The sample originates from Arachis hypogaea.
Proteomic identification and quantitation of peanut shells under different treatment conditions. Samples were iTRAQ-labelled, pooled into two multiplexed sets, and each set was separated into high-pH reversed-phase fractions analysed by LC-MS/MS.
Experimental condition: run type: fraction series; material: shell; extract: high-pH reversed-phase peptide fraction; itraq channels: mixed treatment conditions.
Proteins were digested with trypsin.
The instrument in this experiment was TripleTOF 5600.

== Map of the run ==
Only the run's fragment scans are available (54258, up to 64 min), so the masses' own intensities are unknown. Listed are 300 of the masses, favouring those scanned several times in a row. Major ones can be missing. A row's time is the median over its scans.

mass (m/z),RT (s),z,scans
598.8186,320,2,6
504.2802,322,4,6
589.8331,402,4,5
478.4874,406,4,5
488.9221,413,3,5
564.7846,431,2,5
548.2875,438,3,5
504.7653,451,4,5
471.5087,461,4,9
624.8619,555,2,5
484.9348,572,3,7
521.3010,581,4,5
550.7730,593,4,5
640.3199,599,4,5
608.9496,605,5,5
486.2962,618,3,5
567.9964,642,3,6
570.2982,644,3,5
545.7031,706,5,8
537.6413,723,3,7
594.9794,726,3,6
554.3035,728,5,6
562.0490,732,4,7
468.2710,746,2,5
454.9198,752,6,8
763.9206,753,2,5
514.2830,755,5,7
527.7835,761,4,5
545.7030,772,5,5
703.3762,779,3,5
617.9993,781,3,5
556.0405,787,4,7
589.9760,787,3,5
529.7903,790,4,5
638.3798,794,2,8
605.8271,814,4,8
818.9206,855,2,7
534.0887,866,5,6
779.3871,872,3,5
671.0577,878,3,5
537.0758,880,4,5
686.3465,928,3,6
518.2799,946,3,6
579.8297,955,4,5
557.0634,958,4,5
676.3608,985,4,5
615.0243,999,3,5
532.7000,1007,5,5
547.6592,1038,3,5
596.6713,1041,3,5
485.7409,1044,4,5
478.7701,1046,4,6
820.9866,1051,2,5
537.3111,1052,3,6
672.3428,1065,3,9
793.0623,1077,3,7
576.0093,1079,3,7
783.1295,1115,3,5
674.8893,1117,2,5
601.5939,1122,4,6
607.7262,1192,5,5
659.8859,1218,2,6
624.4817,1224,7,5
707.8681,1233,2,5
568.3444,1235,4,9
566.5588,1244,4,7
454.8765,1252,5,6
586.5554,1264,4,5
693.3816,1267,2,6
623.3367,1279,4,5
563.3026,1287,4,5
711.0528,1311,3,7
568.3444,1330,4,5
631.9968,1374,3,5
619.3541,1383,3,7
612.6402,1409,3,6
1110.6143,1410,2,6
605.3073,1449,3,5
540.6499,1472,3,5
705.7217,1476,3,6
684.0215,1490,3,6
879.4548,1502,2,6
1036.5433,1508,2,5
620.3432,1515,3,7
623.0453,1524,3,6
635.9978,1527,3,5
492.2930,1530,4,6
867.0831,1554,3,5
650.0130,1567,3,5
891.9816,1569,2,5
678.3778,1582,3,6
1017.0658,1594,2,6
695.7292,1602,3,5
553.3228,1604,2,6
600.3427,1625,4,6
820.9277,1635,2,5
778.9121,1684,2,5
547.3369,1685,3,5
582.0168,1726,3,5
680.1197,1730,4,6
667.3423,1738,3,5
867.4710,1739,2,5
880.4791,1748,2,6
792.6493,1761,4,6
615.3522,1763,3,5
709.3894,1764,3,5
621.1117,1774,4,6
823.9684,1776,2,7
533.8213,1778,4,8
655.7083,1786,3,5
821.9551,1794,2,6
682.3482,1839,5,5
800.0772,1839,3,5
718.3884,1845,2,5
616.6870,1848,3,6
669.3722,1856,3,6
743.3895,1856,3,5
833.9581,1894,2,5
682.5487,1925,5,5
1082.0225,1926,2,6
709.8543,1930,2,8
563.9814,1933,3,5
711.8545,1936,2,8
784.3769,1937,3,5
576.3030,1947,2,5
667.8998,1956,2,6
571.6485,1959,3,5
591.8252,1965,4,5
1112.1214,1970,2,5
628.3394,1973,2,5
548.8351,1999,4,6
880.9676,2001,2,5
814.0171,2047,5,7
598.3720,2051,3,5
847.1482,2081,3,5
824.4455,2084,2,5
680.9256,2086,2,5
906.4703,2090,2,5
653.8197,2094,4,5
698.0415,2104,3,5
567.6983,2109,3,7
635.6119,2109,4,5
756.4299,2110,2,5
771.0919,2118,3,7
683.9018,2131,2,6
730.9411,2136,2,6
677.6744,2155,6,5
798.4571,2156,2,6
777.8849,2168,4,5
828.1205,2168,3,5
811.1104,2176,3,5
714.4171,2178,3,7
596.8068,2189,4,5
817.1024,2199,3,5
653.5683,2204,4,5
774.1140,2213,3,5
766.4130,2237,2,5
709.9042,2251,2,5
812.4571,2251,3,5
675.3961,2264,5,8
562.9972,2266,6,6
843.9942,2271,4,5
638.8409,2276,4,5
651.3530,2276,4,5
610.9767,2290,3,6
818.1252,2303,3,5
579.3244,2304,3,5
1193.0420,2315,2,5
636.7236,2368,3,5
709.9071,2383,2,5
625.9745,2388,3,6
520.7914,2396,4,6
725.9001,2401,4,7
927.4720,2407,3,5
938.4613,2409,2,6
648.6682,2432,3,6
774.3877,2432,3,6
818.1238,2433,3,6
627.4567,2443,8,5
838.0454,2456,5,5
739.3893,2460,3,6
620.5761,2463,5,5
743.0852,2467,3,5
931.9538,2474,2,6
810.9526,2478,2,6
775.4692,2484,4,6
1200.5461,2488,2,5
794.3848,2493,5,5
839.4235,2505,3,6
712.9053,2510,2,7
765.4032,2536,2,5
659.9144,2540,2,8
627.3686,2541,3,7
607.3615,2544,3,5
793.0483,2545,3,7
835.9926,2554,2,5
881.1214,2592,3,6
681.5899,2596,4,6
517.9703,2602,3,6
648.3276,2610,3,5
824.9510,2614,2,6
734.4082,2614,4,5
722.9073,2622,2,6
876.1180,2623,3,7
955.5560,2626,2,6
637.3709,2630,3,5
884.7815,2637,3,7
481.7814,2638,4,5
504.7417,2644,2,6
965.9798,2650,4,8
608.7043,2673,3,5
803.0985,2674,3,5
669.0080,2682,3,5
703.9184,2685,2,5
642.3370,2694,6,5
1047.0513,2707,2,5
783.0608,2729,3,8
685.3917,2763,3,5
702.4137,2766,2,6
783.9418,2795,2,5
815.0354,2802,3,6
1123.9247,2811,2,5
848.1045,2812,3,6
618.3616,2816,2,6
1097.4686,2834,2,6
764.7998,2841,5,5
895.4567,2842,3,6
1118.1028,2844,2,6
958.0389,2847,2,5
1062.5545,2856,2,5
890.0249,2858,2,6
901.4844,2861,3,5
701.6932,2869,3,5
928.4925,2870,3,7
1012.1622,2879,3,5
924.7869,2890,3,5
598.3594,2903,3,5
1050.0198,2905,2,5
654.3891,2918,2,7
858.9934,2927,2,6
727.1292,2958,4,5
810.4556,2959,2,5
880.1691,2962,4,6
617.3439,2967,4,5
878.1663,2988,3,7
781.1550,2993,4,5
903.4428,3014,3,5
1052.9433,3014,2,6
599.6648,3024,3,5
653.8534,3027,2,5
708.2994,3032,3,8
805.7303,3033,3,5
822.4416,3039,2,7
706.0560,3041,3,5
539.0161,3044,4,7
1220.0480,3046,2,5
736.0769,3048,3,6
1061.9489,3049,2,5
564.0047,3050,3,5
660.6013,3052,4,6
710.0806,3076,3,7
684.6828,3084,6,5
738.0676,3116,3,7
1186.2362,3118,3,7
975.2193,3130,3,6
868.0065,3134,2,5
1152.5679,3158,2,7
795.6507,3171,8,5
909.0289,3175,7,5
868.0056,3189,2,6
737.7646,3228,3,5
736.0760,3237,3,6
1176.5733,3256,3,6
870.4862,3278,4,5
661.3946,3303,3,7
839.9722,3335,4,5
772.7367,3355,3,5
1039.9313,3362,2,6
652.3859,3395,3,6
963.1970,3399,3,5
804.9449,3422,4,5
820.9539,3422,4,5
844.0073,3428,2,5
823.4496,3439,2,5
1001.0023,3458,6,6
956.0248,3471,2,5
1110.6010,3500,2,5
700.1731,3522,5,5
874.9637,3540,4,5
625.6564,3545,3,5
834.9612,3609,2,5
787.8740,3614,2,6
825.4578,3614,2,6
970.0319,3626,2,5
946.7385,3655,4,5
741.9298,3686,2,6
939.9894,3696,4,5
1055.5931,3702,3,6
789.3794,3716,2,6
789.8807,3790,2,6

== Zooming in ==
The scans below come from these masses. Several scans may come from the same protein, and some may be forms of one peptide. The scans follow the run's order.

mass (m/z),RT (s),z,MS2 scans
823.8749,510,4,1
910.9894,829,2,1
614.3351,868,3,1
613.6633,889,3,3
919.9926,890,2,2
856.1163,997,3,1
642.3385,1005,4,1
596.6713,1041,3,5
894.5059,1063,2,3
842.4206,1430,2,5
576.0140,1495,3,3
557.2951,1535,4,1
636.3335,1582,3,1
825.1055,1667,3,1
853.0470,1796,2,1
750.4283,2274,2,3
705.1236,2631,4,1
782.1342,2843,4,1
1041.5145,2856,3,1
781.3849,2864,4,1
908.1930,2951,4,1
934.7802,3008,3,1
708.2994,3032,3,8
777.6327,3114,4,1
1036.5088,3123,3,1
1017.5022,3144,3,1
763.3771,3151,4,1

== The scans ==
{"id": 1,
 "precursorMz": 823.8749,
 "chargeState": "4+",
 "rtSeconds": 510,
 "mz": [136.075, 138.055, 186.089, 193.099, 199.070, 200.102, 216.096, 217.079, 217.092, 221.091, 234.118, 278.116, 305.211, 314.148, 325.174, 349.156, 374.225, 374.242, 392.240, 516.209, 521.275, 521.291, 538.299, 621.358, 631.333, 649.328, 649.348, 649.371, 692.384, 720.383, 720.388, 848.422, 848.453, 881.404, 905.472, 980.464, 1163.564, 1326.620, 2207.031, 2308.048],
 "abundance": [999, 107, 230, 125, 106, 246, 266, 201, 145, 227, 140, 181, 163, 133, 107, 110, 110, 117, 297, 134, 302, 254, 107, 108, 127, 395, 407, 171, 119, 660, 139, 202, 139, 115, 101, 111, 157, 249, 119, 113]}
Ranked matches:
1. (itraq8)-SEQAQGSGNYGTSQGAHGGQVGYGAGYGGAQS - fairly high, 90%
Peak assignments:
b1: 392.240
b2: 521.291
b3: 649.348
b4: 720.383
b5: 848.453
b6: 905.472
b9: 1163.564
b10: 1326.620
b20: 2207.031
y2-H2O: 216.096
y2-NH3: 217.079
b3-H2O: 631.333
a3: 621.358
internal QG: 186.089
internal YG-CO: 193.099
internal QA: 200.102
internal YG: 221.091
internal NY: 278.116
internal GGAQ: 314.148
immonium Y: 136.075
whole tag: 305.211

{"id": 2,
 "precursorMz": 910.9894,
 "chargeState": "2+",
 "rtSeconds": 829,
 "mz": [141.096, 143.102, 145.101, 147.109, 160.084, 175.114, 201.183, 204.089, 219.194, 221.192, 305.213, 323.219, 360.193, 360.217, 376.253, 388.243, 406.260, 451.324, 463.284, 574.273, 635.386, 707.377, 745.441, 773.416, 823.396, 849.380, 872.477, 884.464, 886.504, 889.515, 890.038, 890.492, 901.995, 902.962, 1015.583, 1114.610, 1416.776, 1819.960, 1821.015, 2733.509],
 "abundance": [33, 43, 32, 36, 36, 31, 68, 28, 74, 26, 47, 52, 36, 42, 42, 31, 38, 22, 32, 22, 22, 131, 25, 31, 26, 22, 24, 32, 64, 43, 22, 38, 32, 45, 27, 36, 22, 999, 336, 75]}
Ranked matches:
1. (itraq8)-TGN(-nh3)GGVIIDSGTSVTR - very low, 35%
2. something else - medium, 65%
Peak assignments:
y7: 707.377
b1: 406.260
b2: 463.284
b6: 773.416
b7: 886.504
b9: 1114.610
precursor-H2O++: 901.995
whole tag: 305.213

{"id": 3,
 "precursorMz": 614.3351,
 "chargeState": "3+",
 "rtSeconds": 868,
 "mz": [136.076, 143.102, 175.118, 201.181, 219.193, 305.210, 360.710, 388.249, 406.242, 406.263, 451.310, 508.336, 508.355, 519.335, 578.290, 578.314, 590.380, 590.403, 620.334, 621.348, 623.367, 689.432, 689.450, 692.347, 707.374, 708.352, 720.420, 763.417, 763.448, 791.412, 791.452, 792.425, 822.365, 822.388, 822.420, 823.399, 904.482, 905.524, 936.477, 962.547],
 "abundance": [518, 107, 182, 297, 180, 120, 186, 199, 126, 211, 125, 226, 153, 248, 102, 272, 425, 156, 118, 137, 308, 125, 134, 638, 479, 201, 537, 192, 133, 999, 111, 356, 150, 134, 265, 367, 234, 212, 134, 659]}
Ranked matches:
1. (itraq8)-TGN(deam)GGVIIDSGTSVTR isolated at M+2 - medium, 75%
2. something else - very low, 25%
Peak assignments:
y1: 175.118
y6: 620.334
y7: 707.374
y8: 822.388
b1: 406.263
b3: 578.314
b5: 692.347
b6: 791.412
y15-H2O++: 708.352
whole tag: 305.210

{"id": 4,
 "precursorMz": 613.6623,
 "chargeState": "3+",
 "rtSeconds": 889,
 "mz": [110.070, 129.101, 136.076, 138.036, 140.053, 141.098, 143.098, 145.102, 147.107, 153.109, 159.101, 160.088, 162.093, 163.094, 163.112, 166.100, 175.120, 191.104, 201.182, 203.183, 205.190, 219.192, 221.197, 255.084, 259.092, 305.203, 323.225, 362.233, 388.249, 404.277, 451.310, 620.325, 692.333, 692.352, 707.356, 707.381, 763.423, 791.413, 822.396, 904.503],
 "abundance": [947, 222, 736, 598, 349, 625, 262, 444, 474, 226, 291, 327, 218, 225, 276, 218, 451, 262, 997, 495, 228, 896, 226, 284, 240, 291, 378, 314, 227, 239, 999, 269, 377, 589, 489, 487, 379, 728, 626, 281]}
Ranked matches:
1. (itraq8)-TGN(deam)GGVIIDSGTSVTR - fairly high, 85%
2. something else - very low, 15%
Peak assignments:
y1: 175.120
y6: 620.325
y7: 707.356
y8: 822.396
b5: 692.352
b6: 791.413
b7: 904.503
a6: 763.423

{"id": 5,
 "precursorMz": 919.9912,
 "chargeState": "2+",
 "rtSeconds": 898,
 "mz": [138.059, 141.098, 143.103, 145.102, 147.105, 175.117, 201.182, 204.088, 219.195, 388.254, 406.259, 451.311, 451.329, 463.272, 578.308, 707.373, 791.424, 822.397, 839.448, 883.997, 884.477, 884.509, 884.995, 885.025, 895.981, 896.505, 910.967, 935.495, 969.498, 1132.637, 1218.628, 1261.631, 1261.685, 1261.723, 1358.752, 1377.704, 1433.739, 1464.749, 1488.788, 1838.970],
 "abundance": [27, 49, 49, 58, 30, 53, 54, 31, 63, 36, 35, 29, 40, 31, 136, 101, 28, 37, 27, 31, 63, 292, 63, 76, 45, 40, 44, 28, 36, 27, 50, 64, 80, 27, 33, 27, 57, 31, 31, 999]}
The same neutral mass as scan 4, in a different charge state and at about the same time. The peaks in common include that scan's b6, y1 and y8.
Ranked matches:
1. (itraq8)-TGN(deam)GGVIIDSGTSVTR - high, 98%
Peak assignments:
y1: 175.117
y7: 707.373
y8: 822.397
y9: 935.495
y13: 1261.685
y15: 1433.739
b1: 406.259
b3: 578.308
b6: 791.424
b9: 1132.637
b12: 1377.704
b13: 1464.749

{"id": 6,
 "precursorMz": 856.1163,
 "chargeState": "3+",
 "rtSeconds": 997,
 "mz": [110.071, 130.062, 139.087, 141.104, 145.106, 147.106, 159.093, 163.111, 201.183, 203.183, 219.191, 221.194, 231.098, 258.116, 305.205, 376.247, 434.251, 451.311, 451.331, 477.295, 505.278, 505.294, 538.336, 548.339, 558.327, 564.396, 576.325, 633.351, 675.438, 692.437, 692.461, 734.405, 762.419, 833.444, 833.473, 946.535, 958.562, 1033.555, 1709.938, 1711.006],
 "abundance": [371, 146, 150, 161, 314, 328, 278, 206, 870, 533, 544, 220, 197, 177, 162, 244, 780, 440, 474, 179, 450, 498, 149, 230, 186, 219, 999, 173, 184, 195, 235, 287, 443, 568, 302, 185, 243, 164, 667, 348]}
Ranked matches:
1. (itraq8)-EAAWAISN(deam)ATSGGSHEQIK(itraq8) - low, 50%
2. (itraq8)-EAAWAISNATSGGSHEQIK(itraq8) isolated at M+1 - very low, 35%
Peak assignments (top candidate):
y1: 451.311
y2: 564.396
y3: 692.461
y5: 958.562
b1: 434.251
b2: 505.294
b3: 576.325
b4: 762.419
b5: 833.444
b6: 946.535
b7: 1033.555
y3-NH3: 675.438
b3-H2O: 558.327
a2: 477.295
a3: 548.339
immonium H: 110.071
immonium W: 159.093

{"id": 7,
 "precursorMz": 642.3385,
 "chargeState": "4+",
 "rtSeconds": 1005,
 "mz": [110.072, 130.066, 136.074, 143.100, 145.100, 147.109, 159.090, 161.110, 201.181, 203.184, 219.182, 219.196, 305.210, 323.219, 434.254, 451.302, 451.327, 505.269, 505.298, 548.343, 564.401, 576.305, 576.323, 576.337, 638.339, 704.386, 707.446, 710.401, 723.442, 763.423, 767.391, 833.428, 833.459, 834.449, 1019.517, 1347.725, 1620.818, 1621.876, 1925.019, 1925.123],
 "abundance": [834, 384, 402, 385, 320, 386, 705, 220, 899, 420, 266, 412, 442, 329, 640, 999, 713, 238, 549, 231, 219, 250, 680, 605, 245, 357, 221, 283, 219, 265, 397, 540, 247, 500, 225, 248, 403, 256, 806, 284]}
Ranked matches:
1. (itraq8)-EAAWAISN(deam)ATSGGSHEQIK(itraq8) - medium, 65%
2. (itraq8)-EAAWAISNATSGGSHEQIK(itraq8) isolated at M+1 - very low, 10%
3. something else - very low, 25%
Peak assignments (top candidate):
y1: 451.327
y2: 564.401
y10: 1347.725
y12++: 767.391
y13: 1620.818
b1: 434.254
b2: 505.298
b3: 576.323
b5: 833.459
a3: 548.343
immonium H: 110.072
immonium W: 159.090

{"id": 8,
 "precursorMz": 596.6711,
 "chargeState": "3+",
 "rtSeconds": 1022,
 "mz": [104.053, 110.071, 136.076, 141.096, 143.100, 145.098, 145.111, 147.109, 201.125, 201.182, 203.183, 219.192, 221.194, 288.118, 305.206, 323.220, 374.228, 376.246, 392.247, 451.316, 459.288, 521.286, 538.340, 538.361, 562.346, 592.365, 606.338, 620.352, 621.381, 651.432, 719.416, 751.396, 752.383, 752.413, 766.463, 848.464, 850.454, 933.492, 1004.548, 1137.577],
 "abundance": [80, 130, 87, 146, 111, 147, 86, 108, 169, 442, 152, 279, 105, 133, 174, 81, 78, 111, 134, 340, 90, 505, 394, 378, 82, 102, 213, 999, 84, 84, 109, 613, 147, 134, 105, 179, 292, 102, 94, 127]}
Ranked matches:
1. (itraq8)-SEVMVTADISK(itraq8) - high, 99%
Peak assignments:
y1: 451.316
y2: 538.340
y3: 651.432
y4: 766.463
b1: 392.247
b2: 521.286
b3: 620.352
b4: 751.396
b5: 850.454
b8: 1137.577
b6-H2O: 933.492
b7-H2O: 1004.548
a3: 592.365
internal VT: 201.125
internal TAD: 288.118
immonium M: 104.053

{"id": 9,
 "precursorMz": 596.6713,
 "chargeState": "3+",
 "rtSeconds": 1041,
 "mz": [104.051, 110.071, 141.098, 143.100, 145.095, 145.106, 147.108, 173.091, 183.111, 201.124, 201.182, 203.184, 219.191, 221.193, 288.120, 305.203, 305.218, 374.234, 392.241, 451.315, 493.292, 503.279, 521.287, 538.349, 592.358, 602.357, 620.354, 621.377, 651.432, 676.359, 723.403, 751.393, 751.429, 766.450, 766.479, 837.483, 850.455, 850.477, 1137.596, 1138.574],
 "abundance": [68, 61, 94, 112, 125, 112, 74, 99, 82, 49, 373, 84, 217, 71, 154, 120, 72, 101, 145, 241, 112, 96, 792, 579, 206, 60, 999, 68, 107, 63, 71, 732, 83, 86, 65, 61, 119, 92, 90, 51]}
The same precursor as scan 8 and at about the same time. Shared peaks include that scan's b3, b4, b5, b8, y1, y2, y3 and y4.
Ranked matches:
1. (itraq8)-SEVMVTADISK(itraq8) - high, 99%
Peak assignments:
y1: 451.315
y2: 538.349
y3: 651.432
y4: 766.450
y5: 837.483
b1: 392.241
b2: 521.287
b3: 620.354
b4: 751.393
b5: 850.455
b8: 1137.596
b2-H2O: 503.279
b3-H2O: 602.357
a2: 493.292
a3: 592.358
a4: 723.403
internal TA-CO: 145.095
internal TA: 173.091
internal VT-H2O: 183.111
internal VT: 201.124
internal TAD: 288.120
immonium M: 104.051

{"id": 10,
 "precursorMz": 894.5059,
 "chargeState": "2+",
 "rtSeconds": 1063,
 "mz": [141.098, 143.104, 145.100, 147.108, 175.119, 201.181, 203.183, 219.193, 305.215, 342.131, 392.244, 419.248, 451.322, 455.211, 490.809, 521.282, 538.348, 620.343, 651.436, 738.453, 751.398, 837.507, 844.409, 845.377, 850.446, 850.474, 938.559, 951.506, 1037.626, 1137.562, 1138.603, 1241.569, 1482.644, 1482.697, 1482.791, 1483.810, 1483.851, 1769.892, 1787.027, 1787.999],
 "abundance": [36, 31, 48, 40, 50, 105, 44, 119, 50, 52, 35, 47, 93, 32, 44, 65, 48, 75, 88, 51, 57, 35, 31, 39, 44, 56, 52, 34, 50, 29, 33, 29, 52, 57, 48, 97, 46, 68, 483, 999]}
Same neutral mass as scan 9, at another charge and at about the same time. Recurring here: that scan's b1, b2, b3, b4, b5, y1, y2 and y3.
Ranked matches:
1. (itraq8)-SEVMVTADISK(itraq8) - high, 99%
Peak assignments:
y1: 451.322
y2: 538.348
y3: 651.436
y5: 837.507
y5++: 419.248
y6: 938.559
y7: 1037.626
b1: 392.244
b2: 521.282
b3: 620.343
b4: 751.398
b5: 850.474
b6: 951.506
b8: 1137.562
precursor: 1787.999
whole tag: 305.215

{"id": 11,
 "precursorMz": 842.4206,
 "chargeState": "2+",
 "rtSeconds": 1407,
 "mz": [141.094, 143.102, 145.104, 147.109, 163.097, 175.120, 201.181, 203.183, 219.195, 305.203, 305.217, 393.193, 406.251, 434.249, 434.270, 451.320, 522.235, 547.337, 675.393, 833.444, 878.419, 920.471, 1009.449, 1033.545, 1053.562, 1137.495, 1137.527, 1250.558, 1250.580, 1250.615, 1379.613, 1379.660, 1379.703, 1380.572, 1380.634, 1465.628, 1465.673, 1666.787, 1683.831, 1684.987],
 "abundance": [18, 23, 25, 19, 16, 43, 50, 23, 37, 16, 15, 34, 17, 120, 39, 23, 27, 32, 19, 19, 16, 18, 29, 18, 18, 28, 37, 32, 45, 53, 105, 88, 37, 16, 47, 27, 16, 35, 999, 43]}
Ranked matches:
1. (itraq8)-EIQMNIEESMR - high, 99%
Peak assignments:
y1: 175.120
y3: 393.193
y4: 522.235
y7: 878.419
y8: 1009.449
y9: 1137.495
y10: 1250.580
b1: 434.249
b2: 547.337
b3: 675.393
b5: 920.471
b6: 1033.545
precursor: 1683.831

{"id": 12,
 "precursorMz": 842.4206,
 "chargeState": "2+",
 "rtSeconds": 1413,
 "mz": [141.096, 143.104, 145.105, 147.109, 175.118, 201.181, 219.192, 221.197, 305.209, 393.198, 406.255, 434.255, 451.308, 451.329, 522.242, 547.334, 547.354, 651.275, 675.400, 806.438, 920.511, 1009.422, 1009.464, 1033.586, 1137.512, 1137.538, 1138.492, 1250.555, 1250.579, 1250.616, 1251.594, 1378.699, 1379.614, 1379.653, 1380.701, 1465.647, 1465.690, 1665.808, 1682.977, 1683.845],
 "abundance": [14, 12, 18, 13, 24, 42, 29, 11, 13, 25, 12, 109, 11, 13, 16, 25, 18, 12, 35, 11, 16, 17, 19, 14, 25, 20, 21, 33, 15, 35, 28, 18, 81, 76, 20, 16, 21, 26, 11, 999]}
The same precursor as scan 11 and at about the same time. Recurring here: that scan's b2, b3, y1, y3, y4, y8, y9 and y10.
Ranked matches:
1. (itraq8)-EIQMNIEESMR - high, 99%
Peak assignments:
y1: 175.118
y3: 393.198
y4: 522.242
y5: 651.275
y8: 1009.464
y9: 1137.512
y10: 1250.579
b1: 434.255
b2: 547.334
b3: 675.400
b4: 806.438
b9: 1378.699
a1: 406.255
precursor: 1683.845

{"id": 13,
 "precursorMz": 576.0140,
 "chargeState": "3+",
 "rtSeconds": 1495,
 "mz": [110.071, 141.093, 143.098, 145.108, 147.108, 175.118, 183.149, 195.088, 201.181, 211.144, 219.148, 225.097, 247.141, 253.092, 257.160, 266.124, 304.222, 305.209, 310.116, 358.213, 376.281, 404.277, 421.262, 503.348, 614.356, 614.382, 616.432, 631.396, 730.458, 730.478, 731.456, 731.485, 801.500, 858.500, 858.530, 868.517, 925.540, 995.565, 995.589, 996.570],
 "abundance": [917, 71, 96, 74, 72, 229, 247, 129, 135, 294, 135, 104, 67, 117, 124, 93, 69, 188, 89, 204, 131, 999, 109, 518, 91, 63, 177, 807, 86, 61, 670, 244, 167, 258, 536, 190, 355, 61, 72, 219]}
Ranked matches:
1. (itraq8)-VVIDHGAVPIFVR - high, 99%
Peak assignments:
y1: 175.118
y3: 421.262
y5: 631.396
y6: 730.458
y7: 801.500
y8: 858.530
y9: 995.589
b1: 404.277
b2: 503.348
b3: 616.432
b4: 731.456
b5: 868.517
b6: 925.540
b7: 996.570
y2-NH3: 257.160
y5-NH3: 614.356
a1: 376.281
internal PI-CO: 183.149
internal HG: 195.088
internal PI: 211.144
internal FV-CO: 219.148
internal DH-CO: 225.097
internal FV: 247.141
internal DH: 253.092
internal HGA: 266.124
internal DHG: 310.116
internal PIF: 358.213
immonium H: 110.071

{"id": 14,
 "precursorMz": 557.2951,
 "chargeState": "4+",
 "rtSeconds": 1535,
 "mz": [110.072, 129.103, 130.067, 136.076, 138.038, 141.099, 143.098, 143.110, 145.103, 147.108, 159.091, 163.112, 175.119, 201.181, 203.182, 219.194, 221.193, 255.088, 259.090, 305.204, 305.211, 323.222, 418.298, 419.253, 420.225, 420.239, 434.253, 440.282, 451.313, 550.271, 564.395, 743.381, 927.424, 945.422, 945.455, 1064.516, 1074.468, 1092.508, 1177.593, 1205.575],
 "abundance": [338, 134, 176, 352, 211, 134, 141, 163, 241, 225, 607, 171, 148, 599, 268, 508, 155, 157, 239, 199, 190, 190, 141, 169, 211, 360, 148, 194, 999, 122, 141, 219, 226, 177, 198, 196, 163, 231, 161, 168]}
Ranked matches:
1. (itraq8)-DHWN(deam)SFIVENDLK(itraq8) - fairly high, 95%
Peak assignments:
y1: 451.313
y2: 564.395
b1: 420.239
b3: 743.381
b5: 945.422
b6: 1092.508
b7: 1205.575
b5-H2O: 927.424
b6-H2O: 1074.468
immonium H: 110.072
immonium W: 159.091
whole tag: 305.211

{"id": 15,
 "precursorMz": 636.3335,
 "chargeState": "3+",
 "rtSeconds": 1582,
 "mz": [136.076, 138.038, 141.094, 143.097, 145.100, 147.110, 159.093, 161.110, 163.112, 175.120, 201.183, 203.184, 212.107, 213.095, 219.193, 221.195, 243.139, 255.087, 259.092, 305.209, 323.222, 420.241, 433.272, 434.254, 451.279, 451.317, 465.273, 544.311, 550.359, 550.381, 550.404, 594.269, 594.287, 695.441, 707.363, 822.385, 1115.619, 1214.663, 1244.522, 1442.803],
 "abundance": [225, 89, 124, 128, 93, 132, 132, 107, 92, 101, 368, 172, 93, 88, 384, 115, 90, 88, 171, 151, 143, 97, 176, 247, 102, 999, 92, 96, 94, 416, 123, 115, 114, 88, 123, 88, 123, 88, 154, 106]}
Ranked matches:
1. (itraq8)-EC(cam)IDC(cam)FDLVK(itraq8) - high, 99%
Peak assignments:
y1: 451.317
y2: 550.381
b1: 434.254
b2: 594.287
b3: 707.363
b4: 822.385
b7: 1244.522

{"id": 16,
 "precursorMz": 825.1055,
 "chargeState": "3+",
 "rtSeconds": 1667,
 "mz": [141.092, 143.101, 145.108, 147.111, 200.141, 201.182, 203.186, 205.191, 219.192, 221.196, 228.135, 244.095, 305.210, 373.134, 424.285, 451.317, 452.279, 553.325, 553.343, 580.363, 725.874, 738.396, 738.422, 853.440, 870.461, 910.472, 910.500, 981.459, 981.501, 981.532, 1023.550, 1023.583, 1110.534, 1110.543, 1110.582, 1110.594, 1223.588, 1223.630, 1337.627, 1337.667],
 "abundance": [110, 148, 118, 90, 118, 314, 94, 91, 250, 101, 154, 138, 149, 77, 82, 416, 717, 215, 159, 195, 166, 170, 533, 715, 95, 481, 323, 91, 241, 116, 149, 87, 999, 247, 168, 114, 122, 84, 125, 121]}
Ranked matches:
1. (itraq8)-FTGQDQEINLLGDGTEK(itraq8) - high, 99%
Peak assignments:
y1: 451.317
y2: 580.363
y4: 738.422
y6: 910.472
y7: 1023.550
b1: 452.279
b2: 553.325
b4: 738.396
b5: 853.440
b6: 981.501
b7: 1110.534
b8: 1223.630
b9: 1337.667
a1: 424.285
internal IN-CO: 200.141
internal IN: 228.135
internal DQE: 373.134
whole tag: 305.210

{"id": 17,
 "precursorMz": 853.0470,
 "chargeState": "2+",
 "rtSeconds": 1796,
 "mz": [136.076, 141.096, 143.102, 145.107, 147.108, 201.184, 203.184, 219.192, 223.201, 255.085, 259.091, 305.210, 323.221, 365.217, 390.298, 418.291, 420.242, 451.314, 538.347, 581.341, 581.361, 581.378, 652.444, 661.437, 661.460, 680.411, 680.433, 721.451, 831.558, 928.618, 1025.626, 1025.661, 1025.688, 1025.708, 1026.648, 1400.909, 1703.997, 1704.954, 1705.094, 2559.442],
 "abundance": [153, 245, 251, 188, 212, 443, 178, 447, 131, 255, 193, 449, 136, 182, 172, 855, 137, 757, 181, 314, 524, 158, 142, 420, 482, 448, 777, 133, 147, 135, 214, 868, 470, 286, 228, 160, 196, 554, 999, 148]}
Ranked matches:
1. (itraq8)-IYVPPGIPLK(itraq8) - high, 99%
Peak assignments:
y1: 451.314
y3: 661.460
y5: 831.558
y6: 928.618
y7: 1025.661
b1: 418.291
b2: 581.361
b3: 680.433
b7-H2O: 1026.648
a1: 390.298
a3: 652.444
precursor: 1705.094
internal PPGI: 365.217
immonium Y: 136.076

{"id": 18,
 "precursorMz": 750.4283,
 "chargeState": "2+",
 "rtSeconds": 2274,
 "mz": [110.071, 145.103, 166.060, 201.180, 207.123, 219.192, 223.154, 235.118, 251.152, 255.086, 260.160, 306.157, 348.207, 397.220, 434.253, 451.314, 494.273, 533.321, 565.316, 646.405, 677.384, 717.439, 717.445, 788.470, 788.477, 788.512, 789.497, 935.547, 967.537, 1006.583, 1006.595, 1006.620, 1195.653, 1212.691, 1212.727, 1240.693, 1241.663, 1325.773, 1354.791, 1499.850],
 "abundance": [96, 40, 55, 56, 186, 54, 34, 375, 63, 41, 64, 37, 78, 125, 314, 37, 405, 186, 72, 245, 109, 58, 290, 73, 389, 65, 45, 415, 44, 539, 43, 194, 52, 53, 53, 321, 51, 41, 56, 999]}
Ranked matches:
1. (itraq8)-EVLAAFAPHLQ - high, 99%
Peak assignments:
y2: 260.160
y3: 397.220
y4: 494.273
y5: 565.316
y9: 967.537
b1: 434.253
b2: 533.321
b3: 646.405
b4: 717.445
b5: 788.477
b6: 935.547
b7: 1006.583
b9: 1240.693
b10++: 677.384
precursor: 1499.850
internal PH-CO: 207.123
internal PH: 235.118
internal APH: 306.157
immonium H: 110.071

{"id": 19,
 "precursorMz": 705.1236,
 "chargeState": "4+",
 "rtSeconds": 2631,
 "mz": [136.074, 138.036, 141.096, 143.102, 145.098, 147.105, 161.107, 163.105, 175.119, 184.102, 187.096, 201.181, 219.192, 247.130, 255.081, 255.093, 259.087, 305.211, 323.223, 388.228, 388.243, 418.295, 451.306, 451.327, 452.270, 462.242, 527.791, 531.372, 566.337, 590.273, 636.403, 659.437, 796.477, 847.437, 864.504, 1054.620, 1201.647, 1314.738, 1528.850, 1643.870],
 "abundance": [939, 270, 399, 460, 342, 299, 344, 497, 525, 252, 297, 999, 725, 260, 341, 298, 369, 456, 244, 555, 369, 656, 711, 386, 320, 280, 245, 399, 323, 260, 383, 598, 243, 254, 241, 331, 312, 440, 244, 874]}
Ranked matches:
1. (itraq8)-SK(itraq8)N(deam)DFLVDDVLDLGSSN(deam)GGVR - medium, 65%
2. something else - very low, 35%
Peak assignments:
y1: 175.119
y4: 388.228
y9: 847.437
b5: 1201.647
b6: 1314.738
b8: 1528.850
b9: 1643.870
whole tag: 305.211

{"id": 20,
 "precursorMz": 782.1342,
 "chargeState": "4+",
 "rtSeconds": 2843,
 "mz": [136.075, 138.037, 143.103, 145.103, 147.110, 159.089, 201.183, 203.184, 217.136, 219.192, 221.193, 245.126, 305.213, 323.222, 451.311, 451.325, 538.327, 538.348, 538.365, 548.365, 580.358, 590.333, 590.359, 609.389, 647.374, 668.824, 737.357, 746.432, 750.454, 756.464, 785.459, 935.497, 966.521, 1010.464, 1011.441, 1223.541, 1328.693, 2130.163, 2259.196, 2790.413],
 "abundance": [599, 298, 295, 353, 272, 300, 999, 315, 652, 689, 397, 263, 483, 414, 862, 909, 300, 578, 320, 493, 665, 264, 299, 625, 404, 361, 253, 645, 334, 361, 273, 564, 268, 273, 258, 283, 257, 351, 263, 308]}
Ranked matches:
1. (itraq8)-NM(ox)GNTGDVNLYAQMIDDAEGLEK(itraq8) isolated at M+3 - medium, 70%
2. (itraq8)-NM(ox)GNTGDVNLYAQ(deam)MIDDAEGLEK(itraq8) isolated at M+2 - very low, 15%
Peak assignments (top candidate):
y1: 451.325
y2: 580.358
y4: 750.454
b4: 737.357
b7: 1010.464
b9: 1223.541
immonium Y: 136.075
whole tag: 305.213

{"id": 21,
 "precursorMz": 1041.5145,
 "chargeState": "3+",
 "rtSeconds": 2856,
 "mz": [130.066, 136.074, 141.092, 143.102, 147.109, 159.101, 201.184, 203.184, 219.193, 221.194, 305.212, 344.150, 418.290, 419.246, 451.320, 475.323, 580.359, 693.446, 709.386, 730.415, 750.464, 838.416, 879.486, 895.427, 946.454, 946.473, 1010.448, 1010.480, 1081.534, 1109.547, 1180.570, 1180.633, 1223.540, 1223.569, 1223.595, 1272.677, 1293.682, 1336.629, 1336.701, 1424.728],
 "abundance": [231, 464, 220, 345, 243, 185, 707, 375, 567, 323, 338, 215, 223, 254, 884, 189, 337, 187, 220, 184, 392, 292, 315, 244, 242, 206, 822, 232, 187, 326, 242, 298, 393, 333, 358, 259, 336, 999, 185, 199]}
Ranked matches:
1. (itraq8)-NM(ox)GNTGDVNLYAQMIDDAEGLEK(itraq8) - high, 99%
Peak assignments:
y1: 451.320
y2: 580.359
y3: 693.446
y4: 750.464
y9: 1293.682
y10: 1424.728
b5: 838.416
b6: 895.427
b7: 1010.448
b9: 1223.569
b10: 1336.629
b7-CH4SO: 946.454
immonium Y: 136.074
whole tag: 305.212

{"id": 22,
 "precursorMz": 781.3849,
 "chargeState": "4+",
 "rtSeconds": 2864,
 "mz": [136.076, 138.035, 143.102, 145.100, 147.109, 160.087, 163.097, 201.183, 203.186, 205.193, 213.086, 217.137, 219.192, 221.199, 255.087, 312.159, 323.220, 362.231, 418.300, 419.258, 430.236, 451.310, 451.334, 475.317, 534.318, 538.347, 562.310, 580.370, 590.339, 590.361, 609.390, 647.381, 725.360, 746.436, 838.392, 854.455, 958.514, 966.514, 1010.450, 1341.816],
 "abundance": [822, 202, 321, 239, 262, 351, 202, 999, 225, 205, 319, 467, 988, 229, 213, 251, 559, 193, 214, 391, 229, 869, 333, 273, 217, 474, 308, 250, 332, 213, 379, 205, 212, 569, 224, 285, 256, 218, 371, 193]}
The same neutral mass as scan 21, at another charge and at about the same time. Recurring here: that scan's b7, y1 and y2.
Ranked matches:
1. (itraq8)-NM(ox)GNTGDVNLYAQMIDDAEGLEK(itraq8) - low, 60%
2. something else - low, 40%
Peak assignments:
y1: 451.310
y2: 580.370
b1: 419.258
b5: 838.392
b7: 1010.450
immonium Y: 136.076

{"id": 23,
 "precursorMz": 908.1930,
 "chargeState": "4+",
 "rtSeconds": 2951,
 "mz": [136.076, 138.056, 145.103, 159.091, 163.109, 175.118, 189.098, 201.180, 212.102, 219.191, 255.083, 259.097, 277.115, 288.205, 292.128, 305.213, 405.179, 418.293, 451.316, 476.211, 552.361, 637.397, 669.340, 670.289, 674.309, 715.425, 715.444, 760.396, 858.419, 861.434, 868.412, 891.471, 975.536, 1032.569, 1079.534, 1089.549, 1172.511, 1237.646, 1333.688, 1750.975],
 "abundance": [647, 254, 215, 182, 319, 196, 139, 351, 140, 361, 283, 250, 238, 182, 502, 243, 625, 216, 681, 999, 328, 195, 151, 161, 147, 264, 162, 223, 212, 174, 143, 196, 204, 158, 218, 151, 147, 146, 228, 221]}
Ranked matches:
1. (ac)-AYQAIQGPSSGSSSSSGFQLLNSPFGDTTYTK(itraq8) - fairly high, 90%
Peak assignments:
y1: 451.316
y2: 552.361
y3: 715.425
y9: 1333.688
b2: 277.115
b3: 405.179
b4: 476.211
b12-NH3: 1172.511
internal SGF: 292.128
immonium Y: 136.076
whole tag: 305.213

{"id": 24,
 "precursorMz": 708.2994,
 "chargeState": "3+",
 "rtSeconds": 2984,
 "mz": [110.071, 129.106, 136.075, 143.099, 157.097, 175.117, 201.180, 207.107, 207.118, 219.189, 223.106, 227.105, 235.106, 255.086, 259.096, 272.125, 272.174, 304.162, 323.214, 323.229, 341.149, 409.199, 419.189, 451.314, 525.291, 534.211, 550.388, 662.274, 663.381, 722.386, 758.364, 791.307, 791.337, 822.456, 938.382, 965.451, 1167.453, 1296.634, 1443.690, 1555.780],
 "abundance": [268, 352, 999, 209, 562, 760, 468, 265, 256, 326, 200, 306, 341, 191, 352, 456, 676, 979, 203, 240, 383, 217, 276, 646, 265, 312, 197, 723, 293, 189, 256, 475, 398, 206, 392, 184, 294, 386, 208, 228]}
Ranked matches:
1. (itraq8)-YGEEGGGERC(cam)EC(cam)MER - low, 60%
2. something else - low, 40%
Peak assignments:
y1: 175.117
y2: 304.162
b2: 525.291
immonium Y: 136.075

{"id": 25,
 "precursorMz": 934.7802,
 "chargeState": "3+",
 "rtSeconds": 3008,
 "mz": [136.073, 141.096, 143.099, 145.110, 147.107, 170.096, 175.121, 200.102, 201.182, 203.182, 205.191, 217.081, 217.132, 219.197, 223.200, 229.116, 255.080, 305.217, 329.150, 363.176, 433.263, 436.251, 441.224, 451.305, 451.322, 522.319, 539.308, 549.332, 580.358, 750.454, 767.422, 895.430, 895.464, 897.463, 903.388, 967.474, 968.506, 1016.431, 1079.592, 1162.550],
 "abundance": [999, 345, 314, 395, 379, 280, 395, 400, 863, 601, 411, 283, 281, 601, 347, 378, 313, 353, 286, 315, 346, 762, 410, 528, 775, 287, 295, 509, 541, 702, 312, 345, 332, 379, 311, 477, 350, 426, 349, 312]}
Compared with scan 21, the neutral mass is about 320.20 Da lighter. The peaks in common include that scan's y1, y2 and y4. Moved by the same mass: scan 21's b10 to 1016.431.
Ranked matches:
1. NMGNTGDVNLYAQMIDDAEGLEK(itraq8) - low, 60%
2. something else - low, 40%
Peak assignments:
y1: 451.322
y2: 580.358
y4: 750.454
b10: 1016.431
immonium Y: 136.073

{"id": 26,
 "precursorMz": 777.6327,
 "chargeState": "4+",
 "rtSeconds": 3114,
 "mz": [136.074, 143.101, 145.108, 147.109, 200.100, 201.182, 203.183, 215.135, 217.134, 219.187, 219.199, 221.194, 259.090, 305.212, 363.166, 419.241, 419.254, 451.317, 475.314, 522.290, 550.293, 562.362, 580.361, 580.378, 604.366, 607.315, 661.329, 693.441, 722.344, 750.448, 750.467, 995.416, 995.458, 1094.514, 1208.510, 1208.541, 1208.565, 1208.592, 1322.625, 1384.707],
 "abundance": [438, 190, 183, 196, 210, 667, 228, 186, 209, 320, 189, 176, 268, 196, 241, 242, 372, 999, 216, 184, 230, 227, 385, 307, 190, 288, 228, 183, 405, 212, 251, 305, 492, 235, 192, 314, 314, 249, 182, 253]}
Relative to scan 21, this peptide measures about 15.02 Da lighter. The peaks in common include that scan's y1, y2, y3 and y4. Moved by the same mass: scan 21's b9 to 1208.541.
Ranked matches:
1. (itraq8)-NMGN(deam)TGDVNLYAQMIDDAEGLEK(itraq8) - high, 98%
Peak assignments:
y1: 451.317
y2: 580.361
y3: 693.441
y4: 750.467
b1: 419.254
b2: 550.293
b3: 607.315
b4: 722.344
b7: 995.458
b8: 1094.514
b9: 1208.541
internal YAQ: 363.166
immonium Y: 136.074
whole tag: 305.212

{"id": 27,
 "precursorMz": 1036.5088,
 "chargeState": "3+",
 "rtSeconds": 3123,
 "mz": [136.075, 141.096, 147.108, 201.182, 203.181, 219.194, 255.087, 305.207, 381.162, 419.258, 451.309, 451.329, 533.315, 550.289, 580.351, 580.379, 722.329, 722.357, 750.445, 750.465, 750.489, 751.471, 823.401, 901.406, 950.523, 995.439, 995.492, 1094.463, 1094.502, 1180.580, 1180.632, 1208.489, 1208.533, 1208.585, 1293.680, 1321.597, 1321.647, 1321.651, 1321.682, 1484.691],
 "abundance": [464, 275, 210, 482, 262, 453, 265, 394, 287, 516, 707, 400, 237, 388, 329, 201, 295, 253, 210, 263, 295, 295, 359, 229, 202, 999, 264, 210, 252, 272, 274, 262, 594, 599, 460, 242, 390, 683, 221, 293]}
Same neutral mass as scan 26, at another charge and at about the same time. The peaks in common include that scan's b1, b2, b4, b7, b8, b9, y2 and y4.
Ranked matches:
1. (itraq8)-NMGN(deam)TGDVNLYAQMIDDAEGLEK(itraq8) - fairly high, 90%
Peak assignments:
y2: 580.351
y4: 750.465
y8: 1180.580
y9: 1293.680
b1: 419.258
b2: 550.289
b4: 722.357
b5: 823.401
b7: 995.439
b8: 1094.502
b9: 1208.533
b10: 1321.647
b11: 1484.691
immonium Y: 136.075

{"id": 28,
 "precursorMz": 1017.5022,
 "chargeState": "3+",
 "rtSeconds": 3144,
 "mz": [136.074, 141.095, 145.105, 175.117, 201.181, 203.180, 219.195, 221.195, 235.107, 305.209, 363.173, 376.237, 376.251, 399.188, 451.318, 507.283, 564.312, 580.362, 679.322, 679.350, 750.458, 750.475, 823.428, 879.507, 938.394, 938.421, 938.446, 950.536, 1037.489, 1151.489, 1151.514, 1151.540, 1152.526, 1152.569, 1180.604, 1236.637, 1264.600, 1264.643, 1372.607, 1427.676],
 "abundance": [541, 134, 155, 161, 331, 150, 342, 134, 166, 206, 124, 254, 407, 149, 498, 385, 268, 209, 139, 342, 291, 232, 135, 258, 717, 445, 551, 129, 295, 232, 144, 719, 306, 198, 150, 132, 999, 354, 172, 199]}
Ranked matches:
1. (itraq8)-AMGN(deam)SGDVNLYAQMIDDAEGLEK(itraq8) - high, 98%
Peak assignments:
y1: 451.318
y2: 580.362
y4: 750.458
y5: 879.507
y6: 950.536
y8: 1180.604
b1: 376.251
b2: 507.283
b3: 564.312
b4: 679.350
b7: 938.421
b8: 1037.489
b9: 1151.540
b10: 1264.600
b11: 1427.676
internal YA: 235.107
immonium Y: 136.074

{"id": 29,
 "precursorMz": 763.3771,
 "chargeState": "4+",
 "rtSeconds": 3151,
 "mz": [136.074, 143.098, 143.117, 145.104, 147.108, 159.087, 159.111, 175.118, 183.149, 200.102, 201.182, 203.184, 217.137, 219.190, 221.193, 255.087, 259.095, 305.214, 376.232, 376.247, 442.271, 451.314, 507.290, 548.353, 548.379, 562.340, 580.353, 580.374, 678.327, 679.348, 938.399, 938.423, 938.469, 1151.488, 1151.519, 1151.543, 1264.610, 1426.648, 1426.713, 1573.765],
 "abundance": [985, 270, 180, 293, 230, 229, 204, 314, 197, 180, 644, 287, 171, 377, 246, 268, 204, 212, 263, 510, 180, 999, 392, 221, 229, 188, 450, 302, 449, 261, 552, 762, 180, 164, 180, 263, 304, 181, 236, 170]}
The same neutral mass as scan 28, in a different charge state and at about the same time. The peaks in common include that scan's b1, b2, b4, b7, b9, b10, y1 and y2.
Ranked matches:
1. (itraq8)-AMGN(deam)SGDVNLYAQMIDDAEGLEK(itraq8) - medium, 80%
2. something else - very low, 20%
Peak assignments:
y1: 451.314
y2: 580.353
b1: 376.247
b2: 507.290
b4: 679.348
b7: 938.423
b9: 1151.519
b10: 1264.610
y2-H2O: 562.340
immonium Y: 136.074

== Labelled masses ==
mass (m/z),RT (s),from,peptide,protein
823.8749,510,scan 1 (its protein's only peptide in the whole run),(itraq8)-SEQAQGSGNYGTSQGAHGGQVGYGAGYGGAQS,RRM domain-containing protein (A0A445BHD0) (rests on one peptide)
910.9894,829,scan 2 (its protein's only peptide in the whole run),(itraq8)-TGN(-nh3)GGVIIDSGTSVTR (only a guess),"Peptidase A1 domain-containing protein (A0A445ACL8), if the peptide is right (rests on one peptide)"
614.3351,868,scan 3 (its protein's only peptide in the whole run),(itraq8)-TGN(deam)GGVIIDSGTSVTR isolated at M+2 (uncertain),"Peptidase A1 domain-containing protein (A0A445ACL8), if the peptide is right (rests on one peptide)"
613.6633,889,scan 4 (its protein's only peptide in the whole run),(itraq8)-TGN(deam)GGVIIDSGTSVTR,Peptidase A1 domain-containing protein (A0A445ACL8) (rests on one peptide)
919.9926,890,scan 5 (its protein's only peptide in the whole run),(itraq8)-TGN(deam)GGVIIDSGTSVTR,Peptidase A1 domain-containing protein (A0A445ACL8) (rests on one peptide)
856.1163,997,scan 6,(itraq8)-EAAWAISN(deam)ATSGGSHEQIK(itraq8) (uncertain),IBB domain-containing protein (A0A445BKU3)
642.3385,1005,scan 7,(itraq8)-EAAWAISN(deam)ATSGGSHEQIK(itraq8) (uncertain),"IBB domain-containing protein (A0A445BKU3), if the peptide is right"
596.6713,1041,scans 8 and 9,(itraq8)-SEVMVTADISK(itraq8),Uncharacterized protein (A0A445CE79)
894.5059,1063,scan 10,(itraq8)-SEVMVTADISK(itraq8),Uncharacterized protein (A0A445CE79)
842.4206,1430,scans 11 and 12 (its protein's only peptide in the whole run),(itraq8)-EIQMNIEESMR,mitogen-activated protein kinase kinase (A0A445EP42) (rests on one peptide)
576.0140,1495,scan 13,(itraq8)-VVIDHGAVPIFVR,IBB domain-containing protein (A0A445BKU3)
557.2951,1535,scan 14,(itraq8)-DHWN(deam)SFIVENDLK(itraq8),Uncharacterized protein (A0A445CE79)
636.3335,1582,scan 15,(itraq8)-EC(cam)IDC(cam)FDLVK(itraq8),Methyltransferase type 11 domain-containing protein (A0A445CJZ2)
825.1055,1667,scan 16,(itraq8)-FTGQDQEINLLGDGTEK(itraq8),Nudix hydrolase 26 (A0A6B9VE69)
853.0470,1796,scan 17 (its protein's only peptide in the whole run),(itraq8)-IYVPPGIPLK(itraq8),pyruvate decarboxylase (A0A445BBS5) (rests on one peptide)
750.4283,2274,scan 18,(itraq8)-EVLAAFAPHLQ,Nudix hydrolase 26 (A0A6B9VE69)
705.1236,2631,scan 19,(itraq8)-SK(itraq8)N(deam)DFLVDDVLDLGSSN(deam)GGVR (uncertain),"Methyltransferase type 11 domain-containing protein (A0A445CJZ2), if the peptide is right"
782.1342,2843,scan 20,(itraq8)-NM(ox)GNTGDVNLYAQMIDDAEGLEK(itraq8) isolated at M+3 (uncertain),IBB domain-containing protein (A0A445BKU3)
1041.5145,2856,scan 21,(itraq8)-NM(ox)GNTGDVNLYAQMIDDAEGLEK(itraq8),IBB domain-containing protein (A0A445BKU3)
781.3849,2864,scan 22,(itraq8)-NM(ox)GNTGDVNLYAQMIDDAEGLEK(itraq8) (uncertain),"IBB domain-containing protein (A0A445BKU3), if the peptide is right"
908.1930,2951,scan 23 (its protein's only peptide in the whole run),(ac)-AYQAIQGPSSGSSSSSGFQLLNSPFGDTTYTK(itraq8),RRM domain-containing protein (A0A444YVW2) (rests on one peptide)
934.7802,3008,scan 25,NMGNTGDVNLYAQMIDDAEGLEK(itraq8) (uncertain),"IBB domain-containing protein (A0A445BKU3), if the peptide is right"
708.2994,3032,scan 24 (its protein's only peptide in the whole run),(itraq8)-YGEEGGGERC(cam)EC(cam)MER (uncertain),"Aquaporin (A0A445E2N8), if the peptide is right (rests on one peptide)"
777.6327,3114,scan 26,(itraq8)-NMGN(deam)TGDVNLYAQMIDDAEGLEK(itraq8),IBB domain-containing protein (A0A445BKU3)
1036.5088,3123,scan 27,(itraq8)-NMGN(deam)TGDVNLYAQMIDDAEGLEK(itraq8),IBB domain-containing protein (A0A445BKU3)
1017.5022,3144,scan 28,(itraq8)-AMGN(deam)SGDVNLYAQMIDDAEGLEK(itraq8),a variant or close relative of IBB domain-containing protein (A0A445BKU3)
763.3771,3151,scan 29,(itraq8)-AMGN(deam)SGDVNLYAQMIDDAEGLEK(itraq8) (uncertain),"a variant or close relative of IBB domain-containing protein (A0A445BKU3), if the peptide is right"

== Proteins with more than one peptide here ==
- Scans 6, 13, 20, 21, 26, 27 and 28: 4 peptides of IBB domain-containing protein (Ahy_A09g044801, A0A445BKU3) or of its close relatives. Scans 7, 22, 25 and 29 may belong here too.
- Scans 8, 9, 10 and 14: 2 peptides of Uncharacterized protein (Ahy_A07g035610, A0A445CE79). These scans cover residues 169-179 and 220-232 of its 505 residues.
- Scans 16 and 18: 2 peptides of Nudix hydrolase 26 (DS421_19g662460, A0A6B9VE69). These scans cover residues 147-163 and 191-201 of its 201 residues.